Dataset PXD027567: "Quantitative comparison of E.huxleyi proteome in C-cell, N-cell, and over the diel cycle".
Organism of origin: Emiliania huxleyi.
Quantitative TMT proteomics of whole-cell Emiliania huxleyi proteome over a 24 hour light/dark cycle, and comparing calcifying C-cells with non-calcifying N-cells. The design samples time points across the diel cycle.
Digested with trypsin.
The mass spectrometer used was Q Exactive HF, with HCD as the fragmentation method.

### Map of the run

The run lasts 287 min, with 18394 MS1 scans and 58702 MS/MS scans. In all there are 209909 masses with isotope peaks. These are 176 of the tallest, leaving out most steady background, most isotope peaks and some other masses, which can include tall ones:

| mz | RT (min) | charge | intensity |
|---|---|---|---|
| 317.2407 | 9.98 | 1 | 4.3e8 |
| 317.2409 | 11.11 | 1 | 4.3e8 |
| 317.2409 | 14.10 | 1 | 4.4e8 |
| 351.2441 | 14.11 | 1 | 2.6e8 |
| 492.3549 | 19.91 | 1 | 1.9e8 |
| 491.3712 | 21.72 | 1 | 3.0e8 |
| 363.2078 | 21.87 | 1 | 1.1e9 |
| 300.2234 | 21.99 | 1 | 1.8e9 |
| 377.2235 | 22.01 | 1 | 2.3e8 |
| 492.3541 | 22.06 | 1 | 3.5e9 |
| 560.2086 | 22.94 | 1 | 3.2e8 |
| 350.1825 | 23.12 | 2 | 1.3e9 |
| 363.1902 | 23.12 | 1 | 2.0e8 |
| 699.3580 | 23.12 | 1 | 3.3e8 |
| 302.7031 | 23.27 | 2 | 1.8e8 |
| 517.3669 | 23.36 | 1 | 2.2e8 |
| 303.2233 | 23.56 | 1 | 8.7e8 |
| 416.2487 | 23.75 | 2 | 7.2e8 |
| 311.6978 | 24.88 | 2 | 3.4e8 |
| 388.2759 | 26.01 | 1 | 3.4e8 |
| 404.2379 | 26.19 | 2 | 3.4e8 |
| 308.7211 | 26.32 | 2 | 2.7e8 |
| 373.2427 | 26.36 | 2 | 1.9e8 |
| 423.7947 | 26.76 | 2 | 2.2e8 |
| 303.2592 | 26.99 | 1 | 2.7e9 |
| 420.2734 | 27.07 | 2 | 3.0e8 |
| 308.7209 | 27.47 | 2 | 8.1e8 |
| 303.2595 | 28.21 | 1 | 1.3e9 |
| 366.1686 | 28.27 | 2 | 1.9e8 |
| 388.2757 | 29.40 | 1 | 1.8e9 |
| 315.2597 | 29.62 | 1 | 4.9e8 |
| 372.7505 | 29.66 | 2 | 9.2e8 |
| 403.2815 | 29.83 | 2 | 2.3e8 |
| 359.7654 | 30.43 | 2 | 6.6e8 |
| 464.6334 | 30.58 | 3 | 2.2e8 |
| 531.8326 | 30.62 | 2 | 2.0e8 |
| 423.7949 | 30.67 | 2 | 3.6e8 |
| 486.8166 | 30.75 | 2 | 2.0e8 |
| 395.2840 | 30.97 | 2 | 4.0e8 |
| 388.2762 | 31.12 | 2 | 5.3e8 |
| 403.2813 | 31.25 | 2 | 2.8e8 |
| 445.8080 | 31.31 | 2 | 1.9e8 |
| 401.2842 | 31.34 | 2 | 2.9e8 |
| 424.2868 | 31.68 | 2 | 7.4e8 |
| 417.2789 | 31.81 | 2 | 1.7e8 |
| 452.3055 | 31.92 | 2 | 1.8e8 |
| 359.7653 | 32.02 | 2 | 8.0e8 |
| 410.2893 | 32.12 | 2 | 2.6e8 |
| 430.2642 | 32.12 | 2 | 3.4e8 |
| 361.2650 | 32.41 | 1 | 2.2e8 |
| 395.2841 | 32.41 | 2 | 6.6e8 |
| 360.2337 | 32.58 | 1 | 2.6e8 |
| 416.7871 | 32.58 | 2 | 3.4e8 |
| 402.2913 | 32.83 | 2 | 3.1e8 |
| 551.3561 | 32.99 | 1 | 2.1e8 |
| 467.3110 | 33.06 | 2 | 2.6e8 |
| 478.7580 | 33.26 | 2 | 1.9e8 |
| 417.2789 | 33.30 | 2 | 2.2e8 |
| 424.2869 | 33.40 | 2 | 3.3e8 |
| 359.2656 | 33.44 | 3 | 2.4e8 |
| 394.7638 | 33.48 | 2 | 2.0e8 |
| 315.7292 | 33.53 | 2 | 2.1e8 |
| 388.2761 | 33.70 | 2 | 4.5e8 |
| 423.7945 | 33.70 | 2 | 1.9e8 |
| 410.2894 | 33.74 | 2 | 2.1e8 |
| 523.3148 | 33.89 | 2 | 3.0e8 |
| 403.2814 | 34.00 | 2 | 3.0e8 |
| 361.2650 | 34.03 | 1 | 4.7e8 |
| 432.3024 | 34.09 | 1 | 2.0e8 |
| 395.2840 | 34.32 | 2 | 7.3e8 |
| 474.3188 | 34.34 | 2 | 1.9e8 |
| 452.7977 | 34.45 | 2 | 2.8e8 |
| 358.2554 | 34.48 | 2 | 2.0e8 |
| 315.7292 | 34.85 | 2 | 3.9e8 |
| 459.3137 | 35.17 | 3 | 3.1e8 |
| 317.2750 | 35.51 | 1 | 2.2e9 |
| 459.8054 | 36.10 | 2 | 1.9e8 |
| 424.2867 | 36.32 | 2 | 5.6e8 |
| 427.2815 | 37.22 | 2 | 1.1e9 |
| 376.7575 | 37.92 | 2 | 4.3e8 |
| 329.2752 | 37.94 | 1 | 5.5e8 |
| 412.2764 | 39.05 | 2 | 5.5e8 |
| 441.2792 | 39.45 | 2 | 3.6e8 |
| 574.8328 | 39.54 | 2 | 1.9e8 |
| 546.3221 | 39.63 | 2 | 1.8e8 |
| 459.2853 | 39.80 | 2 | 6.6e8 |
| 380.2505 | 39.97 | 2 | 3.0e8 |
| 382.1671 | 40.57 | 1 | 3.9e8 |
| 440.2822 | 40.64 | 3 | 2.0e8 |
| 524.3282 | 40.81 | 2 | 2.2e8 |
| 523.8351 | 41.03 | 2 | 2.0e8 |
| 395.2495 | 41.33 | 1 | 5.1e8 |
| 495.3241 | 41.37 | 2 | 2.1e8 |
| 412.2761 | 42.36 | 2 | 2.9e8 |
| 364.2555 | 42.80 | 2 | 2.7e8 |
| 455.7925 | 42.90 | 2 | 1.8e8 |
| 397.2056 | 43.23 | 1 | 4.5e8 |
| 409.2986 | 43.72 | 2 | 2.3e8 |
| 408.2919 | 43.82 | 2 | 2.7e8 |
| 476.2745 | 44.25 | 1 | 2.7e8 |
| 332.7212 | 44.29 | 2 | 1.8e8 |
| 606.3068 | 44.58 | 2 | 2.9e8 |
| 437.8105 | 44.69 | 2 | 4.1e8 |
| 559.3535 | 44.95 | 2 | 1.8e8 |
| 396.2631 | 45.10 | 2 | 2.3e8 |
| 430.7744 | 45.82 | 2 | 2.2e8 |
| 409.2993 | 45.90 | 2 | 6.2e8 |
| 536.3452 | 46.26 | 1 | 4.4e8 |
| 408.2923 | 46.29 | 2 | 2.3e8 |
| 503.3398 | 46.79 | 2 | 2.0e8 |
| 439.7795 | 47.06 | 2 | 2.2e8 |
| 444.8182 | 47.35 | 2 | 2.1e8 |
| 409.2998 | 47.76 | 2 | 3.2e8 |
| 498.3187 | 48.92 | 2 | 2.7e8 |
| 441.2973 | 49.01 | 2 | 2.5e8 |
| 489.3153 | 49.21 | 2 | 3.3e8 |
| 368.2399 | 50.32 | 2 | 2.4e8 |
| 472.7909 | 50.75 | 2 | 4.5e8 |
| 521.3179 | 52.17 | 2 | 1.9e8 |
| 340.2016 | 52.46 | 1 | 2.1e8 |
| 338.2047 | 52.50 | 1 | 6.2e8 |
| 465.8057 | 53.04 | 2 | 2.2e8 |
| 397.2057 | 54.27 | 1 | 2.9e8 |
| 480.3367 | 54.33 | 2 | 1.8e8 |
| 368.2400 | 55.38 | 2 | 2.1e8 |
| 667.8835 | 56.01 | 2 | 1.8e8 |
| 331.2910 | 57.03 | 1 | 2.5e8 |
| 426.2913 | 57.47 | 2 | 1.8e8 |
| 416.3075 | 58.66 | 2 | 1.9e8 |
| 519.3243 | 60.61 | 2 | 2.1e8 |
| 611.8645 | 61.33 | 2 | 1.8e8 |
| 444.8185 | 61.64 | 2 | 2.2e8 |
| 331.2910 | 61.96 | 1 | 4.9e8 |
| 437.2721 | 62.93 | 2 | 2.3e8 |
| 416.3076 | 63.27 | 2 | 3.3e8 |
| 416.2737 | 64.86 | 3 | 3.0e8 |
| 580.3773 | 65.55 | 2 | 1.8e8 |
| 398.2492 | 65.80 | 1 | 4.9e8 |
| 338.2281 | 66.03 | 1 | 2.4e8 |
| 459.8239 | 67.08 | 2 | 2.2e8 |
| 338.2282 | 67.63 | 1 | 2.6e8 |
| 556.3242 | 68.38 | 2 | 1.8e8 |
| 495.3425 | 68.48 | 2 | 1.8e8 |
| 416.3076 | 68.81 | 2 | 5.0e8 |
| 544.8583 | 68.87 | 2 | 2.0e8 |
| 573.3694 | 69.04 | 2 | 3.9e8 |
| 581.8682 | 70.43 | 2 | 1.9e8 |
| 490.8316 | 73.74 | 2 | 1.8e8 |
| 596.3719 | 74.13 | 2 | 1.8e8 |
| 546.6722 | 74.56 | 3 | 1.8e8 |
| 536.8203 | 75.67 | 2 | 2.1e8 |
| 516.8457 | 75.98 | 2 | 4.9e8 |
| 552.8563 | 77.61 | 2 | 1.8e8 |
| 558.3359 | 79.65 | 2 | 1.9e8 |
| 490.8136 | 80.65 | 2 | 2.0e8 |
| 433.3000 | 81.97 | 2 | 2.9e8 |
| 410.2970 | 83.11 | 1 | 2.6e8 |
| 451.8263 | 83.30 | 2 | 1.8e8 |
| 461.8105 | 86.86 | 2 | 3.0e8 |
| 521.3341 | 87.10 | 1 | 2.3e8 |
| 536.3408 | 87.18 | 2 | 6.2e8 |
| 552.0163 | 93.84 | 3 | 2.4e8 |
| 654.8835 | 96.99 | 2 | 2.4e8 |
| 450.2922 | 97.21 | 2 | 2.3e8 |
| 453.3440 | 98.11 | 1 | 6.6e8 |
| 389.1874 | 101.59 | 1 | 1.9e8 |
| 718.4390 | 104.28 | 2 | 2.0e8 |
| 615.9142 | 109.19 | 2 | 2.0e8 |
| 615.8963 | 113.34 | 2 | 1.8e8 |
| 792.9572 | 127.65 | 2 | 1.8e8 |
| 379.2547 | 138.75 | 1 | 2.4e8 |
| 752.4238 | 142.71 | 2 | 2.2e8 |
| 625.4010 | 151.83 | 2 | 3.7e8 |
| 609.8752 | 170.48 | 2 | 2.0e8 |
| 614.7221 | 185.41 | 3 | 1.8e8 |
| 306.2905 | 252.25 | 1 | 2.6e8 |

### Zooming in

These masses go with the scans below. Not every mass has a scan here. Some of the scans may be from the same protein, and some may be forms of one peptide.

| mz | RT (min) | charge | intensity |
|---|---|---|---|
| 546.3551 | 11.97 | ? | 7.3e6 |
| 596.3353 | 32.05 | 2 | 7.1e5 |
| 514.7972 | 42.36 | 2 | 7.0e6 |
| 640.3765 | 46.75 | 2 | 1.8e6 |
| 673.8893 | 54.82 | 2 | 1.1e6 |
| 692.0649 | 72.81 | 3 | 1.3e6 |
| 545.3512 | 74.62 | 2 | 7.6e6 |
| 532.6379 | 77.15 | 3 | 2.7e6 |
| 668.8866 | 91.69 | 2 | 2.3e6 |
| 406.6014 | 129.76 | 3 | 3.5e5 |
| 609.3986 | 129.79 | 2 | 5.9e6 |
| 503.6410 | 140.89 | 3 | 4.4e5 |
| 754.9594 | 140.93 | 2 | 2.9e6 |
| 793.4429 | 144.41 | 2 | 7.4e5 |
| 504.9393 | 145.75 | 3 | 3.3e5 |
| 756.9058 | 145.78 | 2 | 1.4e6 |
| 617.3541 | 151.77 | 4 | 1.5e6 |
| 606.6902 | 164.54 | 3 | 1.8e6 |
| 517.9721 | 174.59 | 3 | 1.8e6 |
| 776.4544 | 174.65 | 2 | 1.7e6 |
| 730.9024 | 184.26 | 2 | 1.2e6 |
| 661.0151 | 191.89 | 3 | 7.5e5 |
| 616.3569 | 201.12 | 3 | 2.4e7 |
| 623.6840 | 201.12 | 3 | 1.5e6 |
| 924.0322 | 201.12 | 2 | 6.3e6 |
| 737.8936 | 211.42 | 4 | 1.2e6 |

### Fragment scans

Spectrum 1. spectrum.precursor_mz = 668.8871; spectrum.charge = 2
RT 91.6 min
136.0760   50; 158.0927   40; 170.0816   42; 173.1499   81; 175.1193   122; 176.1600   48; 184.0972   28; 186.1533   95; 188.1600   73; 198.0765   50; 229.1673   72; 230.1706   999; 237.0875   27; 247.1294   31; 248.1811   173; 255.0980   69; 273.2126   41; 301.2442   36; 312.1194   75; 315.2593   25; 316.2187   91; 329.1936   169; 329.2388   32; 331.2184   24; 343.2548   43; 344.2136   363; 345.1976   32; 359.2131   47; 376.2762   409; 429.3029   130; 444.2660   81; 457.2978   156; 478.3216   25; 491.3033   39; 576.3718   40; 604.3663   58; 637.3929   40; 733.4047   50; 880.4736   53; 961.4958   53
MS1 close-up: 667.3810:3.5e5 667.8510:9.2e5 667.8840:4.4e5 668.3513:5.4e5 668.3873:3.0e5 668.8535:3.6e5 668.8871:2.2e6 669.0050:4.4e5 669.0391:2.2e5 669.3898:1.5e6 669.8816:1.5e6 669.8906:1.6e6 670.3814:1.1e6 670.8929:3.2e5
Fragment annotation:
| m/z | ion |
|---|---|
| 376.28 | y1 |
| 491.30 | y2 |
| 733.40 | y5 |
| 880.47 | y6 |
| 344.21 | b1 |
| 457.30 | b2 |
| 604.37 | b3 |
| 961.50 | b7 |
| 316.22 | a1 |
| 429.30 | a2 |
| 576.37 | a3 |
| 230.17 | cleaved tag |
Match: [TMT6plex]-NLFGGQDK[TMT6plex], probability 0.99
Protein: Molybdate-anion transporter (EHUX00137_LOCUS21157, A0A7S3SHZ1)

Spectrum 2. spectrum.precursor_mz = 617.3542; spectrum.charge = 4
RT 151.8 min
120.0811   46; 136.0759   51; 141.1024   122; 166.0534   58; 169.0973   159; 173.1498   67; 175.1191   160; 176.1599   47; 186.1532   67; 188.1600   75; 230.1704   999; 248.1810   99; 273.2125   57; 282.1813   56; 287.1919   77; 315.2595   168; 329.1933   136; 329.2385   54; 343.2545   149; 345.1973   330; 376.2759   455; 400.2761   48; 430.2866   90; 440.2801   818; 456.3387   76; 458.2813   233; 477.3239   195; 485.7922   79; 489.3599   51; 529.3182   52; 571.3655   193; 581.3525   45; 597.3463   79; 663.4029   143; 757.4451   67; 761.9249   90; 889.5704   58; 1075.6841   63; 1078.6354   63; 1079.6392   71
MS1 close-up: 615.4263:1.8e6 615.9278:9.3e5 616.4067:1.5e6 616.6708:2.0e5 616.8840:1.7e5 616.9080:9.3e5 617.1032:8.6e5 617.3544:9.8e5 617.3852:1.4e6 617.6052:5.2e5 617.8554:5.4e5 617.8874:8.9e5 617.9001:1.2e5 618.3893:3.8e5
Fragment annotation:
| m/z | ion |
|---|---|
| 175.12 | y1 |
| 329.19 | y3 |
| 440.28 | y8++ |
| 343.25 | b1 |
| 456.34 | b2 |
| 581.35 | y5-NH3 |
| 757.45 | b5-H2O |
| 315.26 | a1 |
| 282.18 | int PAL |
| 230.17 | cleaved tag |
Match: [TMT6plex]-ILM[Oxidation]ATNRPDTLDPALLRPGR isolated at M+1, probability 0.90
Protein: AAA+ ATPase domain-containing protein (EMIHUDRAFT_453760, R1CRA5)

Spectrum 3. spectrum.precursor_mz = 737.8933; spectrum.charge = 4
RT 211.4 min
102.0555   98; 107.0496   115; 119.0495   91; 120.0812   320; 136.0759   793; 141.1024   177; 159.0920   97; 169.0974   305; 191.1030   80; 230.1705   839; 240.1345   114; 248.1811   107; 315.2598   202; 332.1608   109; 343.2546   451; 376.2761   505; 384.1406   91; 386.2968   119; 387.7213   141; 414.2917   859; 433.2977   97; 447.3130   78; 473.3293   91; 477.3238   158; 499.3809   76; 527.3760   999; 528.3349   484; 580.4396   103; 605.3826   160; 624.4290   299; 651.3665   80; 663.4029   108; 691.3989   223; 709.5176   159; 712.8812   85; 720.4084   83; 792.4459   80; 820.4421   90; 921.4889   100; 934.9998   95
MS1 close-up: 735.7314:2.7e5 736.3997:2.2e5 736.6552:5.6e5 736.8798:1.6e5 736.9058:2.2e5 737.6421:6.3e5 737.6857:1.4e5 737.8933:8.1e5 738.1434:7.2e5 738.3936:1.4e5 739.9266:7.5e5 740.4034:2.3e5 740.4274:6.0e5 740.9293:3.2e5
Fragment annotation: nothing assigned
Match: no peptide assigned

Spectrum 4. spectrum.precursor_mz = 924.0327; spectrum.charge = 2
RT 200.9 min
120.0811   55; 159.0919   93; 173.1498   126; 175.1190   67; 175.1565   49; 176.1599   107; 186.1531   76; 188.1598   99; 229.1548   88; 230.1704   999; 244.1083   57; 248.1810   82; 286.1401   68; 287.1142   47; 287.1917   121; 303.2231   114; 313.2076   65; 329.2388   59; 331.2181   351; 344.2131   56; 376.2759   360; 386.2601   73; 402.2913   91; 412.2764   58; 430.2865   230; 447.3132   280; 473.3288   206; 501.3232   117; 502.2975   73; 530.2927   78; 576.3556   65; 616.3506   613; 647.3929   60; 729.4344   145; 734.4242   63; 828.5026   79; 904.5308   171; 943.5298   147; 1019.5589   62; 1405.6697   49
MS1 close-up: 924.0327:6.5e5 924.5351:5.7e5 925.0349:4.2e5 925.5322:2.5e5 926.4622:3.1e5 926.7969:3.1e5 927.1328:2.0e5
Fragment annotation:
| m/z | ion |
|---|---|
| 376.28 | y1 |
| 447.31 | y2 |
| 576.36 | y3 |
| 647.39 | y4 |
| 734.42 | y5 |
| 904.53 | y7 |
| 1019.56 | y8 |
| 331.22 | b1 |
| 430.29 | b2 |
| 501.32 | b3 |
| 616.35 | b4 |
| 729.43 | b5 |
| 828.50 | b6 |
| 943.53 | b7 |
| 412.28 | b2-H2O |
| 303.22 | a1 |
| 402.29 | a2 |
| 473.33 | a3 |
| 286.14 | int VAD |
| 230.17 | cleaved tag |
Match: [TMT6plex]-TVADLVDGLSAEAK[TMT6plex], probability 0.99
Protein: Acetyl-CoA carboxylase (ACC-2, R1DJU8)

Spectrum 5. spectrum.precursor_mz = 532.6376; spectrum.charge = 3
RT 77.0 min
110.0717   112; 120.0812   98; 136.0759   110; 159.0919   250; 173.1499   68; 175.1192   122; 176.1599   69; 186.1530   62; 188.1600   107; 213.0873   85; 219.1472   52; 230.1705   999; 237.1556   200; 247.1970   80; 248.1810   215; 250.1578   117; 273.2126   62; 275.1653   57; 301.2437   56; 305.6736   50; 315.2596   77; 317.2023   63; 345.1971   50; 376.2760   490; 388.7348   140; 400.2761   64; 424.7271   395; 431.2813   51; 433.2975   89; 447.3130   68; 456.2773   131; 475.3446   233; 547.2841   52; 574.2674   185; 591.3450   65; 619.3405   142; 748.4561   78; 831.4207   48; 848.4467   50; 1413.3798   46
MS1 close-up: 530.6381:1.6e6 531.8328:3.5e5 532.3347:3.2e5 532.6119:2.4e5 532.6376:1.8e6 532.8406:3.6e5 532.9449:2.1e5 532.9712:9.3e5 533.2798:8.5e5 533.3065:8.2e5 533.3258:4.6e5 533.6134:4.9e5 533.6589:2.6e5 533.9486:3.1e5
Fragment annotation:
| m/z | ion |
|---|---|
| 376.28 | y1 |
| 475.34 | y2 |
| 748.46 | y4 |
| 317.20 | b1 |
| 237.16 | b2++ |
| 848.45 | b5 |
| 424.73 | b5++ |
| 456.28 | b2-NH3 |
| 619.34 | b3-NH3 |
| 831.42 | b5-NH3 |
| 136.08 | imm Y |
| 159.09 | imm W |
| 230.17 | cleaved tag |
Match: [TMT6plex]-SRYPDSWVK[TMT6plex], probability 0.99
Protein: C2 domain-containing protein (EMIHUDRAFT_435430, R1CPU3)

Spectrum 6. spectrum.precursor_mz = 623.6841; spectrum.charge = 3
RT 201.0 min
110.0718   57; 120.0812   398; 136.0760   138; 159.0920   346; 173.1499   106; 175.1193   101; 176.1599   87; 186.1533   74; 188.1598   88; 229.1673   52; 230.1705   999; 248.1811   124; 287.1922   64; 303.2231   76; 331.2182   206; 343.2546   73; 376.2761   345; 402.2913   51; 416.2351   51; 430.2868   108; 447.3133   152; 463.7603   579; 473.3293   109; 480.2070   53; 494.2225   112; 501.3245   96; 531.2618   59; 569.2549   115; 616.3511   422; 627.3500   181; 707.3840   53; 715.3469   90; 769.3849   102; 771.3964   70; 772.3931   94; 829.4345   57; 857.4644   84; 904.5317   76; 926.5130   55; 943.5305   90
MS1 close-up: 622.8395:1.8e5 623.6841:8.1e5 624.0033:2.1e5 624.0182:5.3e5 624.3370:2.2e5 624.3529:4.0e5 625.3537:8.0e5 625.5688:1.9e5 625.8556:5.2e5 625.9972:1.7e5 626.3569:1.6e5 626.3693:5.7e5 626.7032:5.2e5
Against scan 4, this peptide measures about 21.98 Da heavier. Recurring here: that scan's b1, b2, b3, b4, b7, y1 and y2. Moved by the same mass: scan 4's y7 to 926.51.
Fragment annotation:
| m/z | ion |
|---|---|
| 376.28 | y1 |
| 447.31 | y2 |
| 926.51 | y7 |
| 463.76 | y7++ |
| 627.35 | y10++ |
| 331.22 | b1 |
| 430.29 | b2 |
| 501.32 | b3 |
| 616.35 | b4 |
| 943.53 | b7 |
| 303.22 | a1 |
| 402.29 | a2 |
| 473.33 | a3 |
| 230.17 | cleaved tag |
Match: [TMT6plex]-TVADLVDGLSAEAK[TMT6plex] with a sodium ion in place of a proton (+21.982 Da); the site is not settled, probability 0.90
Protein: Acetyl-CoA carboxylase (ACC-2, R1DJU8)

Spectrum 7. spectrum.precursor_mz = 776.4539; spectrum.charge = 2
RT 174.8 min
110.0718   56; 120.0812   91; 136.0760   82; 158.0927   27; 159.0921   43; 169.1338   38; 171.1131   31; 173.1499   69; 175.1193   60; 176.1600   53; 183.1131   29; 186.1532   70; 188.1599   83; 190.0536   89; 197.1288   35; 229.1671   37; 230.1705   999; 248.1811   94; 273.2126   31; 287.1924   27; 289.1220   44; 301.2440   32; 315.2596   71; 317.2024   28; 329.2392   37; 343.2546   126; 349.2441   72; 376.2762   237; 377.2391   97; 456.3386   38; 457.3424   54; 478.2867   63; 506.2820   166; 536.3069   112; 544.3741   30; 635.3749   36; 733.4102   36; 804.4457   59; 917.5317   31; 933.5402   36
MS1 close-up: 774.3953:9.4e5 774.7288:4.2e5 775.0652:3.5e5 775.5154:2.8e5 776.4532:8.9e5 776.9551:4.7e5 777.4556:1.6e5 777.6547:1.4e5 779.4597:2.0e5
Fragment annotation:
| m/z | ion |
|---|---|
| 376.28 | y1 |
| 536.31 | y2 |
| 635.37 | y3 |
| 933.54 | y7 |
| 377.24 | b1 |
| 506.28 | b2 |
| 733.41 | b5 |
| 804.45 | b6 |
| 917.53 | b7 |
| 349.24 | a1 |
| 478.29 | a2 |
| 120.08 | imm F |
| 230.17 | cleaved tag |
Match: [TMT6plex]-FELGGALVC[Carbamidomethyl]K[TMT6plex], probability 0.99
Protein: C2 domain-containing protein (EMIHUDRAFT_435430, R1CPU3)

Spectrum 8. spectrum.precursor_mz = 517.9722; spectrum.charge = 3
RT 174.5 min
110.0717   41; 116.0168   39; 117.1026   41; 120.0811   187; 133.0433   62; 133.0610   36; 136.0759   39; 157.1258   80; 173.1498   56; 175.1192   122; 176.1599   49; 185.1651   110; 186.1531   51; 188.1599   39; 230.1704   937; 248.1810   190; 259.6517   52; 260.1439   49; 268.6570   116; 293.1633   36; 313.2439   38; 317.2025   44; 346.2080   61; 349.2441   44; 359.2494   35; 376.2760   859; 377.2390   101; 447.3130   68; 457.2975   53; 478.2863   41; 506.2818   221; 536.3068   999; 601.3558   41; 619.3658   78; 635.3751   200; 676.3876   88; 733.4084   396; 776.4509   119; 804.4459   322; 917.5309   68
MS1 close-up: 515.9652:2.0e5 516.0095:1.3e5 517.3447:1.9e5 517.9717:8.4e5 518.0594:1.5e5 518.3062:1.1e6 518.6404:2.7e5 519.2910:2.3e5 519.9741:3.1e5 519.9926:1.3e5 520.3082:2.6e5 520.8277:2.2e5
The same neutral mass as scan 7, at another charge and at about the same time. The peaks in common include scan 7's b1, b2, b5, b6, b7, y1, y2 and y3.
Fragment annotation:
| m/z | ion |
|---|---|
| 376.28 | y1 |
| 536.31 | y2 |
| 268.66 | y2++ |
| 635.38 | y3 |
| 377.24 | b1 |
| 506.28 | b2 |
| 619.37 | b3 |
| 676.39 | b4 |
| 733.41 | b5 |
| 804.45 | b6 |
| 917.53 | b7 |
| 359.25 | y1-NH3 |
| 260.14 | y2-NH3++ |
| 601.36 | b3-H2O |
| 349.24 | a1 |
| 478.29 | a2 |
| 776.45 | precursor++ |
| 120.08 | imm F |
| 133.04 | imm C(cam) |
| 230.17 | cleaved tag |
Match: [TMT6plex]-FELGGALVC[Carbamidomethyl]K[TMT6plex], probability 0.99
Protein: C2 domain-containing protein (EMIHUDRAFT_435430, R1CPU3)

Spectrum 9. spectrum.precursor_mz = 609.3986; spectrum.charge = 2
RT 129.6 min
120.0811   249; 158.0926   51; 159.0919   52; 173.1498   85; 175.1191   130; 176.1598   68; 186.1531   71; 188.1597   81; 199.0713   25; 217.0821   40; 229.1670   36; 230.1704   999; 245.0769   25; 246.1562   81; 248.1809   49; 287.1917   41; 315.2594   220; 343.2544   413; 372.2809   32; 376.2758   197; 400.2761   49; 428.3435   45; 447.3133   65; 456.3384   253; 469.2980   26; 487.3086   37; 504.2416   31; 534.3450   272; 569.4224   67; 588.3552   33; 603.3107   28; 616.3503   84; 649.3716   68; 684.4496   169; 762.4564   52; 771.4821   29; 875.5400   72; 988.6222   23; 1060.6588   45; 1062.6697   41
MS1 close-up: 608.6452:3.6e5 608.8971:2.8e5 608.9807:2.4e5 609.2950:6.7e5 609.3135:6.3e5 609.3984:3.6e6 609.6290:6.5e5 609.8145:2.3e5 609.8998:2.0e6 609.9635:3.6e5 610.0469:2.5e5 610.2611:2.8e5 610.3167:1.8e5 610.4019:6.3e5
Fragment annotation:
| m/z | ion |
|---|---|
| 376.28 | y1 |
| 447.31 | y2 |
| 534.35 | y3 |
| 649.37 | y4 |
| 762.46 | y5 |
| 875.54 | y6 |
| 343.25 | b1 |
| 456.34 | b2 |
| 569.42 | b3 |
| 684.45 | b4 |
| 771.48 | b5 |
| 315.26 | a1 |
| 428.34 | a2 |
| 230.17 | cleaved tag |
Match: [TMT6plex]-LLLDSAK[TMT6plex], probability 0.99
Protein: C2 domain-containing protein (EMIHUDRAFT_435430, R1CPU3)
Probable second peptide in the scan: [TMT6plex]-GLSEFTDEDVEEAR, 3+, precursor 609.30. Ions: y1 175.12, y2 246.16, b2 400.28, b3 487.31, y4 504.24, y5 603.31, b4 616.35

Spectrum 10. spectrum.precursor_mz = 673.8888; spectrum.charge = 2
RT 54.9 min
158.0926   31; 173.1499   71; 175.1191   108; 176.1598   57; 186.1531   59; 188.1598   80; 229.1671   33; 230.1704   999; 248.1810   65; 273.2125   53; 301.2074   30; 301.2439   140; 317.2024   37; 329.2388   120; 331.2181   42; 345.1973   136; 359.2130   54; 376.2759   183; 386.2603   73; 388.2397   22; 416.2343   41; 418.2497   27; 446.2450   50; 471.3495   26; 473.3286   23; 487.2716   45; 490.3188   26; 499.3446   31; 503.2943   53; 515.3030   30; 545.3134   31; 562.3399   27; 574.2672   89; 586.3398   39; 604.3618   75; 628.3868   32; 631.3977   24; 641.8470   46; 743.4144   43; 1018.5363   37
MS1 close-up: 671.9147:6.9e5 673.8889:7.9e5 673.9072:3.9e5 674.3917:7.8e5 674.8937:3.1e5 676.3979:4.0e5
Fragment annotation:
| m/z | ion |
|---|---|
| 376.28 | y1 |
| 490.32 | y2 |
| 604.36 | y3 |
| 1018.54 | y7 |
| 329.24 | b1 |
| 386.26 | b2 |
| 499.34 | b3 |
| 628.39 | b4 |
| 743.41 | b5 |
| 301.24 | a1 |
| 471.35 | a3 |
| 230.17 | cleaved tag |
Match: [TMT6plex]-VGLEDNNK[TMT6plex], probability 0.99
Protein: 3-keto-5-aminohexanoate cleavage enzyme (EMIHUDRAFT_108586, R1G3F2)

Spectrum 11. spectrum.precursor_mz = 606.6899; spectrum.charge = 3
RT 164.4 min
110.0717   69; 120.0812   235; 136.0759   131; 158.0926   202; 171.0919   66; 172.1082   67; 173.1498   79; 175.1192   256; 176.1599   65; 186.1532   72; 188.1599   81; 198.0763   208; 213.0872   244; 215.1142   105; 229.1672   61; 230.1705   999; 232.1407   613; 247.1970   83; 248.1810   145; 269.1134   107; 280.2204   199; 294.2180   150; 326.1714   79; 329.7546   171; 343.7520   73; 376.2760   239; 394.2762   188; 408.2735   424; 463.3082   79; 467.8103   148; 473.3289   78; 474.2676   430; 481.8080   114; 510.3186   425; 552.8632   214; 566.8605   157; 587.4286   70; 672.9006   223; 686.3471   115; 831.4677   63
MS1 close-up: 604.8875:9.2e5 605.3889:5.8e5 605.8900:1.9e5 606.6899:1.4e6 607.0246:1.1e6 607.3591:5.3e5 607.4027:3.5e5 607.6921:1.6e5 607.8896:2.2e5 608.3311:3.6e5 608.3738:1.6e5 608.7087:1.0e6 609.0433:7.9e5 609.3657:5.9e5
Fragment annotation:
| m/z | ion |
|---|---|
| 175.12 | y1 |
| 232.14 | y2 |
| 474.27 | y4 |
| 686.35 | y6 |
| 587.43 | b1 |
| 294.22 | b1++ |
| 343.75 | b2++ |
| 408.27 | b3++ |
| 481.81 | b4++ |
| 510.32 | b5++ |
| 566.86 | b6++ |
| 672.90 | b8++ |
| 158.09 | y1-NH3 |
| 215.11 | y2-NH3 |
| 213.09 | int PD |
| 326.17 | int LPD |
| 120.08 | imm F |
| 230.17 | cleaved tag |
Match: [TMT6plex]-K[TMT6plex]VEFGLPDLEGR, probability 0.99
Protein: AAA+ ATPase domain-containing protein (EMIHUDRAFT_453760, R1CRA5)

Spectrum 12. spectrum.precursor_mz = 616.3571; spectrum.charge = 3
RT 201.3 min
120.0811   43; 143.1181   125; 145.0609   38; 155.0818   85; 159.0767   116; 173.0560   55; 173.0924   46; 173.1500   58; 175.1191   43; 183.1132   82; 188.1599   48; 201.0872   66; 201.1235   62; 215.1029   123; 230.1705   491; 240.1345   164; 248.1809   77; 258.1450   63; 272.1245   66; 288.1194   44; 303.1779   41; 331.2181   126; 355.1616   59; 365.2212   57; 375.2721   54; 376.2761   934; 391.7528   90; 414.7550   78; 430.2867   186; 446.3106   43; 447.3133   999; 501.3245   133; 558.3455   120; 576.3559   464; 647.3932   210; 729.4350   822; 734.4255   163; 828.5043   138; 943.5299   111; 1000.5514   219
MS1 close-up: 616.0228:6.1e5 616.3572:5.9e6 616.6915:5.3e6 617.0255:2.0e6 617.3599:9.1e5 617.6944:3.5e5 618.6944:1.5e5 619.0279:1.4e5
The same neutral mass as scan 4, at another charge and at about the same time. Recurring here: scan 4's b5, b6, b7, y1, y2, y3, y4 and y5.
Fragment annotation:
| m/z | ion |
|---|---|
| 376.28 | y1 |
| 447.31 | y2 |
| 576.36 | y3 |
| 647.39 | y4 |
| 734.43 | y5 |
| 331.22 | b1 |
| 430.29 | b2 |
| 501.32 | b3 |
| 729.44 | b5 |
| 828.50 | b6 |
| 943.53 | b7 |
| 1000.55 | b8 |
| 558.35 | y3-H2O |
| 145.06 | int DG-CO |
| 159.08 | int SA |
| 173.06 | int DG |
| 173.09 | int AE-CO |
| 183.11 | int LS-H2O |
| 201.09 | int AE |
| 201.12 | int LS |
| 215.10 | int VD |
| 240.13 | int GLS-H2O |
| 258.15 | int GLS |
| 272.12 | int VDG |
| 288.12 | int SAE |
| 230.17 | cleaved tag |
Match: [TMT6plex]-TVADLVDGLSAEAK[TMT6plex], probability 0.99
Protein: Acetyl-CoA carboxylase (ACC-2, R1DJU8)

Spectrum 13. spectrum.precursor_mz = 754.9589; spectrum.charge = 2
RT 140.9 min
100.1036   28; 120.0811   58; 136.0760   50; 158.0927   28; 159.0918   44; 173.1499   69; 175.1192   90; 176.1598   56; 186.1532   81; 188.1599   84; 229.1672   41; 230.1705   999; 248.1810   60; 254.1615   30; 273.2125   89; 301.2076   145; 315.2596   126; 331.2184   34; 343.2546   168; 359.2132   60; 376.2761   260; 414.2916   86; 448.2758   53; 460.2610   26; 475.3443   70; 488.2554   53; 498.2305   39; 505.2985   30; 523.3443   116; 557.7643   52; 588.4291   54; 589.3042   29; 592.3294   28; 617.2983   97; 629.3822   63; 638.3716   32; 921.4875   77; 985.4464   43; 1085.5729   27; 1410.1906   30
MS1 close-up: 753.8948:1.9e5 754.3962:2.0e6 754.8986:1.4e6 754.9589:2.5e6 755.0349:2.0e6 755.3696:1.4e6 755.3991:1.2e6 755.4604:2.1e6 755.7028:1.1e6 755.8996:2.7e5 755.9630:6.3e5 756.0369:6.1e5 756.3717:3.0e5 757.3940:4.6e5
Fragment annotation:
| m/z | ion |
|---|---|
| 376.28 | y1 |
| 475.34 | y2 |
| 588.43 | y3 |
| 343.25 | b1 |
| 414.29 | b2 |
| 629.38 | b4 |
| 921.49 | b6 |
| 315.26 | a1 |
| 136.08 | imm Y |
| 230.17 | cleaved tag |
Match: [TMT6plex]-LATNYELVK[TMT6plex], probability 0.99
Protein: 3-keto-5-aminohexanoate cleavage enzyme (EMIHUDRAFT_108586, R1G3F2)
Probable second peptide in the scan: [TMT6plex]-AFGSYDDFK[TMT6plex], 2+, precursor 754.40. Ions: b2 448.28, b3 505.30, y2 523.34, b4 592.33, y3 638.37, b7 985.45

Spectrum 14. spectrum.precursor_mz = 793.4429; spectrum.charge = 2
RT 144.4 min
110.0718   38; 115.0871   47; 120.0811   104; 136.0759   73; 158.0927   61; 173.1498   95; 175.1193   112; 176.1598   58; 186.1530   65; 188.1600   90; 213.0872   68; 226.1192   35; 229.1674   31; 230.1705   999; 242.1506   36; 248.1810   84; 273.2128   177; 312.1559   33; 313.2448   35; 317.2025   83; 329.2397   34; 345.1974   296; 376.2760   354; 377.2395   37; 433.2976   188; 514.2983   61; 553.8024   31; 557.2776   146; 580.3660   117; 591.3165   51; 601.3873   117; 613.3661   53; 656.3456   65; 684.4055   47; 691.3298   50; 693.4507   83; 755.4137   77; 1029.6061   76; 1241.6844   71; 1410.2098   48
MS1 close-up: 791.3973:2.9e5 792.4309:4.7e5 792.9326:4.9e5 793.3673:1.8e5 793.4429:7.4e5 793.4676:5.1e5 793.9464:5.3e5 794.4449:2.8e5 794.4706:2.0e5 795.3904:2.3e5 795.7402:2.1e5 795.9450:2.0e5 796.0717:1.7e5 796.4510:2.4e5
Fragment annotation:
| m/z | ion |
|---|---|
| 175.12 | y1 |
| 1029.61 | y10 |
| 1241.68 | y12 |
| 345.20 | b1 |
| 557.28 | b3 |
| 656.35 | b4 |
| 755.41 | b5 |
| 158.09 | y1-NH3 |
| 317.20 | a1 |
| 312.16 | int PDV |
| 230.17 | cleaved tag |
Match: [TMT6plex]-DPDVVIQISTGGR, probability 0.90
Protein: 3-keto-5-aminohexanoate cleavage enzyme (EMIHUDRAFT_108586, R1G3F2)

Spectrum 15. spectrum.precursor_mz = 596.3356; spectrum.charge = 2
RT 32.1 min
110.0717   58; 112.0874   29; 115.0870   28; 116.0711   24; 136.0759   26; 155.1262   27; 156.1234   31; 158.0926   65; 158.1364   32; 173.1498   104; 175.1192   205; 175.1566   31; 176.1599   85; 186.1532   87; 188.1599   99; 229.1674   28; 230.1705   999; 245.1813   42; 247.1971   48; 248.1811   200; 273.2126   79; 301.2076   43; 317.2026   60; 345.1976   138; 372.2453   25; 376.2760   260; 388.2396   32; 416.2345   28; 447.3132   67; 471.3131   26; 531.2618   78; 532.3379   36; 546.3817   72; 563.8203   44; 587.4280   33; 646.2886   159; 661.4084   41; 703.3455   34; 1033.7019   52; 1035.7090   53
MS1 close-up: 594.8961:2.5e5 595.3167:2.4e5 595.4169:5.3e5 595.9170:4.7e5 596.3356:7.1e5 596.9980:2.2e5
Fragment annotation:
| m/z | ion |
|---|---|
| 376.28 | y1 |
| 447.31 | y2 |
| 546.38 | y3 |
| 661.41 | y4 |
| 345.20 | b1 |
| 416.23 | b2 |
| 531.26 | b3 |
| 646.29 | b4 |
| 317.20 | a1 |
| 388.24 | a2 |
| 230.17 | cleaved tag |
Match: [TMT6plex]-DADDVAK[TMT6plex], probability 0.99
Protein: FAD/NAD(P)-binding domain-containing protein (EHUX00137_LOCUS11051, A0A7S3RZD5)

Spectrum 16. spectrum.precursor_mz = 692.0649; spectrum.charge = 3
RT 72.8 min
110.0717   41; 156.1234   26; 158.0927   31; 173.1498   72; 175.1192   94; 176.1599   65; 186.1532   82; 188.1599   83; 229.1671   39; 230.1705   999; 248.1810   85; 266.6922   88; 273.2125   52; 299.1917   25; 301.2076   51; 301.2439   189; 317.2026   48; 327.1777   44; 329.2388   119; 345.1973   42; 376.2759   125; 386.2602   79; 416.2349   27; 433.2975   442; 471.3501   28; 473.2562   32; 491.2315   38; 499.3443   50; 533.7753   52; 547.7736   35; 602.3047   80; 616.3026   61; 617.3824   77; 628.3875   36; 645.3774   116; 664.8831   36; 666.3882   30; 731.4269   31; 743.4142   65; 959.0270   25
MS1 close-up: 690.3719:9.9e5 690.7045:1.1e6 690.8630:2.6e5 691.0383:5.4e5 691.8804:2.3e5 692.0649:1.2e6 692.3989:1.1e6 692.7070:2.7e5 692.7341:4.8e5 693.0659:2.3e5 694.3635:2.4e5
Compared with scan 10, the neutral mass is about 727.41 Da heavier. Recurring here: scan 10's b1, b2, b3, b4, b5 and y1.
Fragment annotation:
| m/z | ion |
|---|---|
| 376.28 | y1 |
| 433.30 | y2 |
| 645.38 | y4 |
| 666.39 | y8++ |
| 329.24 | b1 |
| 386.26 | b2 |
| 499.34 | b3 |
| 628.39 | b4 |
| 743.41 | b5 |
| 664.88 | b8++ |
| 301.24 | a1 |
| 471.35 | a3 |
| 230.17 | cleaved tag |
Match: [TMT6plex]-VGLEDNNK[TMT6plex]TPDGK[TMT6plex], probability 0.99
Protein: 3-keto-5-aminohexanoate cleavage enzyme (EMIHUDRAFT_108586, R1G3F2)

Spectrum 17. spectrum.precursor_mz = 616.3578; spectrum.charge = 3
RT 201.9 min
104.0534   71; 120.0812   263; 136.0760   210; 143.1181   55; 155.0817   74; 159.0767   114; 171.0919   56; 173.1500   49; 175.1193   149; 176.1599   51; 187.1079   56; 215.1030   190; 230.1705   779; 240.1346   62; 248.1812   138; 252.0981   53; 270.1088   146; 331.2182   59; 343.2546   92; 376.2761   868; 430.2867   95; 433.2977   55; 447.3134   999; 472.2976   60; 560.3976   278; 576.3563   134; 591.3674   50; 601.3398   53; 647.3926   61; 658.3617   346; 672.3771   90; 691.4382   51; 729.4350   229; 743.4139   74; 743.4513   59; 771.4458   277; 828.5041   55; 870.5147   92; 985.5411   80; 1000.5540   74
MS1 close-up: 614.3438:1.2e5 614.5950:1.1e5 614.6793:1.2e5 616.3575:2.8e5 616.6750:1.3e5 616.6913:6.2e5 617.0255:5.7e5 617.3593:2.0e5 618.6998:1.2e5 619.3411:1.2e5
Same neutral mass as scan 4, in a different charge state. Recurring here: that scan's b1, b2, b5, b6, y1, y2, y3 and y4.
Fragment annotation:
| m/z | ion |
|---|---|
| 376.28 | y1 |
| 447.31 | y2 |
| 576.36 | y3 |
| 647.39 | y4 |
| 331.22 | b1 |
| 430.29 | b2 |
| 729.44 | b5 |
| 828.50 | b6 |
| 1000.55 | b8 |
| 230.17 | cleaved tag |
Match: [TMT6plex]-TVADLVDGLSAEAK[TMT6plex], probability 0.99
Protein: Acetyl-CoA carboxylase (ACC-2, R1DJU8)

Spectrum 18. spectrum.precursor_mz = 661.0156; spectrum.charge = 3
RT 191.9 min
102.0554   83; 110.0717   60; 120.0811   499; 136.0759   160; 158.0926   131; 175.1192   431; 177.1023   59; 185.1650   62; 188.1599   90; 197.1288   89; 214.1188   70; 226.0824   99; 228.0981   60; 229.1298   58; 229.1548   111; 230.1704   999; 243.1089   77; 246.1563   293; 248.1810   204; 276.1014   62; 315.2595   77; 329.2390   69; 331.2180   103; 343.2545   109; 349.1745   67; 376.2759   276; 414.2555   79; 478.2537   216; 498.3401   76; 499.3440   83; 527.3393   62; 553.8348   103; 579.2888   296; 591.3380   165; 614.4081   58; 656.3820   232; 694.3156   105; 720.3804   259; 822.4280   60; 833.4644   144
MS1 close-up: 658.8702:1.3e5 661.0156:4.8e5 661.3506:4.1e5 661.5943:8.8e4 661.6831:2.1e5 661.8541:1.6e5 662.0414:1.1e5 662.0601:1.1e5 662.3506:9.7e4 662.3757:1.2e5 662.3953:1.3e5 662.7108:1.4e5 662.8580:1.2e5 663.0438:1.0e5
Fragment annotation:
| m/z | ion |
|---|---|
| 175.12 | y1 |
| 246.16 | y2 |
| 579.29 | y5 |
| 694.32 | y6 |
| 331.22 | b1 |
| 478.25 | b2 |
| 591.34 | b3 |
| 720.38 | b4 |
| 833.46 | b5 |
| 158.09 | y1-NH3 |
| 229.13 | y2-NH3 |
| 414.26 | b2-CH4SO |
| 527.34 | b3-CH4SO |
| 656.38 | b4-CH4SO |
| 214.12 | int VN |
| 243.11 | int NQ |
| 102.06 | imm E |
| 120.08 | imm F |
| 230.17 | cleaved tag |
Match: [TMT6plex]-TM[Oxidation]LEIVNQLDGFEAR, probability 0.99
Protein: AAA+ ATPase domain-containing protein (EMIHUDRAFT_453760, R1CRA5)

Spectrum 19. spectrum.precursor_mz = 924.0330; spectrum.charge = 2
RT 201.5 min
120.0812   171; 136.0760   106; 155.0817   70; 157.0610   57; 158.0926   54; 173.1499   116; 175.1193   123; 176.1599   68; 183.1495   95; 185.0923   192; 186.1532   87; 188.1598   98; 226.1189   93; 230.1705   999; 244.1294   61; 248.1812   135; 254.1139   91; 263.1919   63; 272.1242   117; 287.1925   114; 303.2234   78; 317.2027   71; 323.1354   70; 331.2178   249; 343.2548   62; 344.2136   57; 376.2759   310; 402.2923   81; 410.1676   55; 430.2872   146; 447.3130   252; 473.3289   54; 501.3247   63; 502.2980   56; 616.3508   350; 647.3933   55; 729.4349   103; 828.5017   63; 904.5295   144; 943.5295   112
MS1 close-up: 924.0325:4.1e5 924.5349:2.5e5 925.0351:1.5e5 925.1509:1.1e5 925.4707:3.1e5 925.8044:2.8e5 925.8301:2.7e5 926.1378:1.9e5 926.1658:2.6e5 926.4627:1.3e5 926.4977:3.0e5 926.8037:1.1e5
The same neutral mass as scan 17, at another charge and at about the same time. Shared peaks include that scan's b1, b2, b5, b6, y1, y2 and y4.
Fragment annotation:
| m/z | ion |
|---|---|
| 376.28 | y1 |
| 447.31 | y2 |
| 647.39 | y4 |
| 904.53 | y7 |
| 331.22 | b1 |
| 430.29 | b2 |
| 501.32 | b3 |
| 616.35 | b4 |
| 729.43 | b5 |
| 828.50 | b6 |
| 943.53 | b7 |
| 303.22 | a1 |
| 402.29 | a2 |
| 473.33 | a3 |
| 272.12 | int VDG |
| 230.17 | cleaved tag |
Match: [TMT6plex]-TVADLVDGLSAEAK[TMT6plex], probability 0.99
Protein: Acetyl-CoA carboxylase (ACC-2, R1DJU8)

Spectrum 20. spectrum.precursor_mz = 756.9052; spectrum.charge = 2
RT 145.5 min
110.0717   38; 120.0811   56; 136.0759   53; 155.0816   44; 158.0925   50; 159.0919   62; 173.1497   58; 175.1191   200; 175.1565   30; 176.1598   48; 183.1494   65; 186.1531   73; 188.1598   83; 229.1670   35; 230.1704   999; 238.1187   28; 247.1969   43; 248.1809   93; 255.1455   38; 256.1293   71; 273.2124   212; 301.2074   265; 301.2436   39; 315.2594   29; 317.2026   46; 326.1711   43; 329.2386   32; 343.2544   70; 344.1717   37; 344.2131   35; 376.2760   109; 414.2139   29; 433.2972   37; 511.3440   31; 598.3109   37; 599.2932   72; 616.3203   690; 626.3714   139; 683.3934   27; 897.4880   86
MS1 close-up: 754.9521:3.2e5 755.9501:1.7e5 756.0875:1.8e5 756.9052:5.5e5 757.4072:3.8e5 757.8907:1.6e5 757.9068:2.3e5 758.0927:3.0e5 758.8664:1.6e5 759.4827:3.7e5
Fragment annotation:
| m/z | ion |
|---|---|
| 175.12 | y1 |
| 616.32 | y5 |
| 301.21 | b1 |
| 511.34 | b3 |
| 626.37 | b4 |
| 683.39 | b5 |
| 897.49 | b7 |
| 158.09 | y1-NH3 |
| 344.17 | y2-NH3 |
| 598.31 | y5-H2O |
| 599.29 | y5-NH3 |
| 273.21 | a1 |
| 155.08 | int PG |
| 238.12 | int PGT-H2O |
| 256.13 | int PGT |
| 326.17 | int PLD |
| 159.09 | imm W |
| 230.17 | cleaved tag |
Match: [TMT6plex]-APLDGVDPGTWR, probability 0.99
Protein: 3-keto-5-aminohexanoate cleavage enzyme (EMIHUDRAFT_108586, R1G3F2)

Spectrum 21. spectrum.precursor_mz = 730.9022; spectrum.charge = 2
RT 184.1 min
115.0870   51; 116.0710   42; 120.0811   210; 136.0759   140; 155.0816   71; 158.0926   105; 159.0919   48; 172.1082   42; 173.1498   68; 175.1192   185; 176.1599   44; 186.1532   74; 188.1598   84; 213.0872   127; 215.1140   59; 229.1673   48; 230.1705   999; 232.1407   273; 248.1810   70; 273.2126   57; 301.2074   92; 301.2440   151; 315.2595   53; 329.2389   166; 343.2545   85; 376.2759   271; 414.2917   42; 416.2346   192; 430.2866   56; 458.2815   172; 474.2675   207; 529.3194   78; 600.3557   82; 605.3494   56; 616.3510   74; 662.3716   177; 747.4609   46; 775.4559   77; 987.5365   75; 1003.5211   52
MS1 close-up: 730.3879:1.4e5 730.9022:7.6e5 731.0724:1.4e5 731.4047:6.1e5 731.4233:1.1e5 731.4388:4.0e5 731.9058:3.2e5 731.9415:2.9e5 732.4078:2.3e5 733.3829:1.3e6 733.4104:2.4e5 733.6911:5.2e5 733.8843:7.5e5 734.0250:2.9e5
Against scan 11, the neutral mass is about 357.26 Da lighter. Recurring here: that scan's y1, y2 and y4.
Fragment annotation:
| m/z | ion |
|---|---|
| 175.12 | y1 |
| 232.14 | y2 |
| 474.27 | y4 |
| 1003.52 | y9 |
| 329.24 | b1 |
| 458.28 | b2 |
| 605.35 | b3 |
| 662.37 | b4 |
| 775.46 | b5 |
| 987.54 | b7 |
| 158.09 | y1-NH3 |
| 215.11 | y2-NH3 |
| 301.24 | a1 |
| 430.29 | a2 |
| 747.46 | a5 |
| 213.09 | int PD |
| 120.08 | imm F |
| 230.17 | cleaved tag |
Match: [TMT6plex]-VEFGLPDLEGR, probability 0.99
Protein: AAA+ ATPase domain-containing protein (EMIHUDRAFT_453760, R1CRA5)

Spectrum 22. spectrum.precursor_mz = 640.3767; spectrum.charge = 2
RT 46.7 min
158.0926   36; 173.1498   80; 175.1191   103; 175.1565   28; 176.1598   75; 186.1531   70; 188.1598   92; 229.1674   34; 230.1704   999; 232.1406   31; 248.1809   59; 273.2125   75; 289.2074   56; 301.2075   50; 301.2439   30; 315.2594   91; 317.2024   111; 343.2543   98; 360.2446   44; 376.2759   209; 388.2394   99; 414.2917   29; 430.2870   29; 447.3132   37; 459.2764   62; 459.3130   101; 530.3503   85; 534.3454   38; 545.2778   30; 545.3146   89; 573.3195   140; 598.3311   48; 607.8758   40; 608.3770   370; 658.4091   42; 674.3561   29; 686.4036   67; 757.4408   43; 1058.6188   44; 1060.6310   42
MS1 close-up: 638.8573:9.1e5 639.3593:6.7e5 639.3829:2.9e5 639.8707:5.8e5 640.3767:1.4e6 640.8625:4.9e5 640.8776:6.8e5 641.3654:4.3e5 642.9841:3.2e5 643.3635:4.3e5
Fragment annotation:
| m/z | ion |
|---|---|
| 376.28 | y1 |
| 317.20 | b1 |
| 388.24 | b2 |
| 459.28 | b3 |
| 573.32 | b4 |
| 686.40 | b5 |
| 757.44 | b6 |
| 459.31 | y2-CH4SO |
| 530.35 | y3-CH4SO |
| 289.21 | a1 |
| 360.24 | a2 |
| 658.41 | a5 |
| 608.38 | precursor-CH4SO++ |
| 230.17 | cleaved tag |
Match: [TMT6plex]-SAANLAM[Oxidation]K[TMT6plex], probability 0.95
Protein: C2 domain-containing protein (EMIHUDRAFT_435430, R1CPU3)

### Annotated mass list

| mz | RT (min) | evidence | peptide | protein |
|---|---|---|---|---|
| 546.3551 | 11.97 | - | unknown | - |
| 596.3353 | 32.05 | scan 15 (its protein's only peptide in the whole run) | [TMT6plex]-DADDVAK[TMT6plex] | FAD/NAD(P)-binding domain-containing protein (A0A7S3RZD5) (rests on one peptide) |
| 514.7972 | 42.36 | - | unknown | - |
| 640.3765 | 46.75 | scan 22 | [TMT6plex]-SAANLAM[Oxidation]K[TMT6plex] | C2 domain-containing protein (R1CPU3) |
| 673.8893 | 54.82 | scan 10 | [TMT6plex]-VGLEDNNK[TMT6plex] | 3-keto-5-aminohexanoate cleavage enzyme (R1G3F2) |
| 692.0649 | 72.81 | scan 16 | [TMT6plex]-VGLEDNNK[TMT6plex]TPDGK[TMT6plex] | 3-keto-5-aminohexanoate cleavage enzyme (R1G3F2) |
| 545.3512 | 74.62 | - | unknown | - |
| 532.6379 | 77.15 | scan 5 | [TMT6plex]-SRYPDSWVK[TMT6plex] | C2 domain-containing protein (R1CPU3) |
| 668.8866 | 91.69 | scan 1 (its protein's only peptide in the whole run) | [TMT6plex]-NLFGGQDK[TMT6plex] | Molybdate-anion transporter (A0A7S3SHZ1) (rests on one peptide) |
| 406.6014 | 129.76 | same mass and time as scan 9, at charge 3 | [TMT6plex]-LLLDSAK[TMT6plex] | C2 domain-containing protein (R1CPU3) |
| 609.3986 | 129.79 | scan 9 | [TMT6plex]-LLLDSAK[TMT6plex] | C2 domain-containing protein (R1CPU3) |
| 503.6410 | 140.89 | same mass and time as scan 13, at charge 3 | [TMT6plex]-LATNYELVK[TMT6plex] | 3-keto-5-aminohexanoate cleavage enzyme (R1G3F2) |
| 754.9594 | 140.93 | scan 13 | [TMT6plex]-LATNYELVK[TMT6plex] | 3-keto-5-aminohexanoate cleavage enzyme (R1G3F2) |
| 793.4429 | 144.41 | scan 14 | [TMT6plex]-DPDVVIQISTGGR | 3-keto-5-aminohexanoate cleavage enzyme (R1G3F2) |
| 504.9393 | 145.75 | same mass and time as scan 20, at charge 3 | [TMT6plex]-APLDGVDPGTWR | 3-keto-5-aminohexanoate cleavage enzyme (R1G3F2) |
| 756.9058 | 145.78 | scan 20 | [TMT6plex]-APLDGVDPGTWR | 3-keto-5-aminohexanoate cleavage enzyme (R1G3F2) |
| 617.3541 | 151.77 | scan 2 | [TMT6plex]-ILM[Oxidation]ATNRPDTLDPALLRPGR isolated at M+1 | AAA+ ATPase domain-containing protein (R1CRA5) |
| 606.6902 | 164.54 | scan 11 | [TMT6plex]-K[TMT6plex]VEFGLPDLEGR | AAA+ ATPase domain-containing protein (R1CRA5) |
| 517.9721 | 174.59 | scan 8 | [TMT6plex]-FELGGALVC[Carbamidomethyl]K[TMT6plex] | C2 domain-containing protein (R1CPU3) |
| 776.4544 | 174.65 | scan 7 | [TMT6plex]-FELGGALVC[Carbamidomethyl]K[TMT6plex] | C2 domain-containing protein (R1CPU3) |
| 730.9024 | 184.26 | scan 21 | [TMT6plex]-VEFGLPDLEGR | AAA+ ATPase domain-containing protein (R1CRA5) |
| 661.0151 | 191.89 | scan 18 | [TMT6plex]-TM[Oxidation]LEIVNQLDGFEAR | AAA+ ATPase domain-containing protein (R1CRA5) |
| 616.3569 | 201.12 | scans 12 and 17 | [TMT6plex]-TVADLVDGLSAEAK[TMT6plex] | ACC-2 |
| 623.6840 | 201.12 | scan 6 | [TMT6plex]-TVADLVDGLSAEAK[TMT6plex] with a sodium ion in place of a proton (+21.982 Da) (unlocalised) | ACC-2 |
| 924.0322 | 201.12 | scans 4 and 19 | [TMT6plex]-TVADLVDGLSAEAK[TMT6plex] | ACC-2 |
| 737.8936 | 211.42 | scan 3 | unknown | - |

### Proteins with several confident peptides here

- Scans 2, 11, 18 and 21: 4 peptides of AAA+ ATPase domain-containing protein (EMIHUDRAFT_453760, R1CRA5). These scans cover residues 108-122, 165-184 and 188-199 of its 281 residues.
- Scans 5, 7, 8, 9 and 22: 4 peptides of C2 domain-containing protein (EMIHUDRAFT_435430, R1CPU3). These scans cover residues 27-34, 51-60, 164-170 and 200-208 of its 518 residues.
- Scans 10, 13, 14, 16 and 20: 5 peptides of 3-keto-5-aminohexanoate cleavage enzyme (EMIHUDRAFT_108586, R1G3F2). These scans cover residues 139-163 and 292-313 of its 363 residues.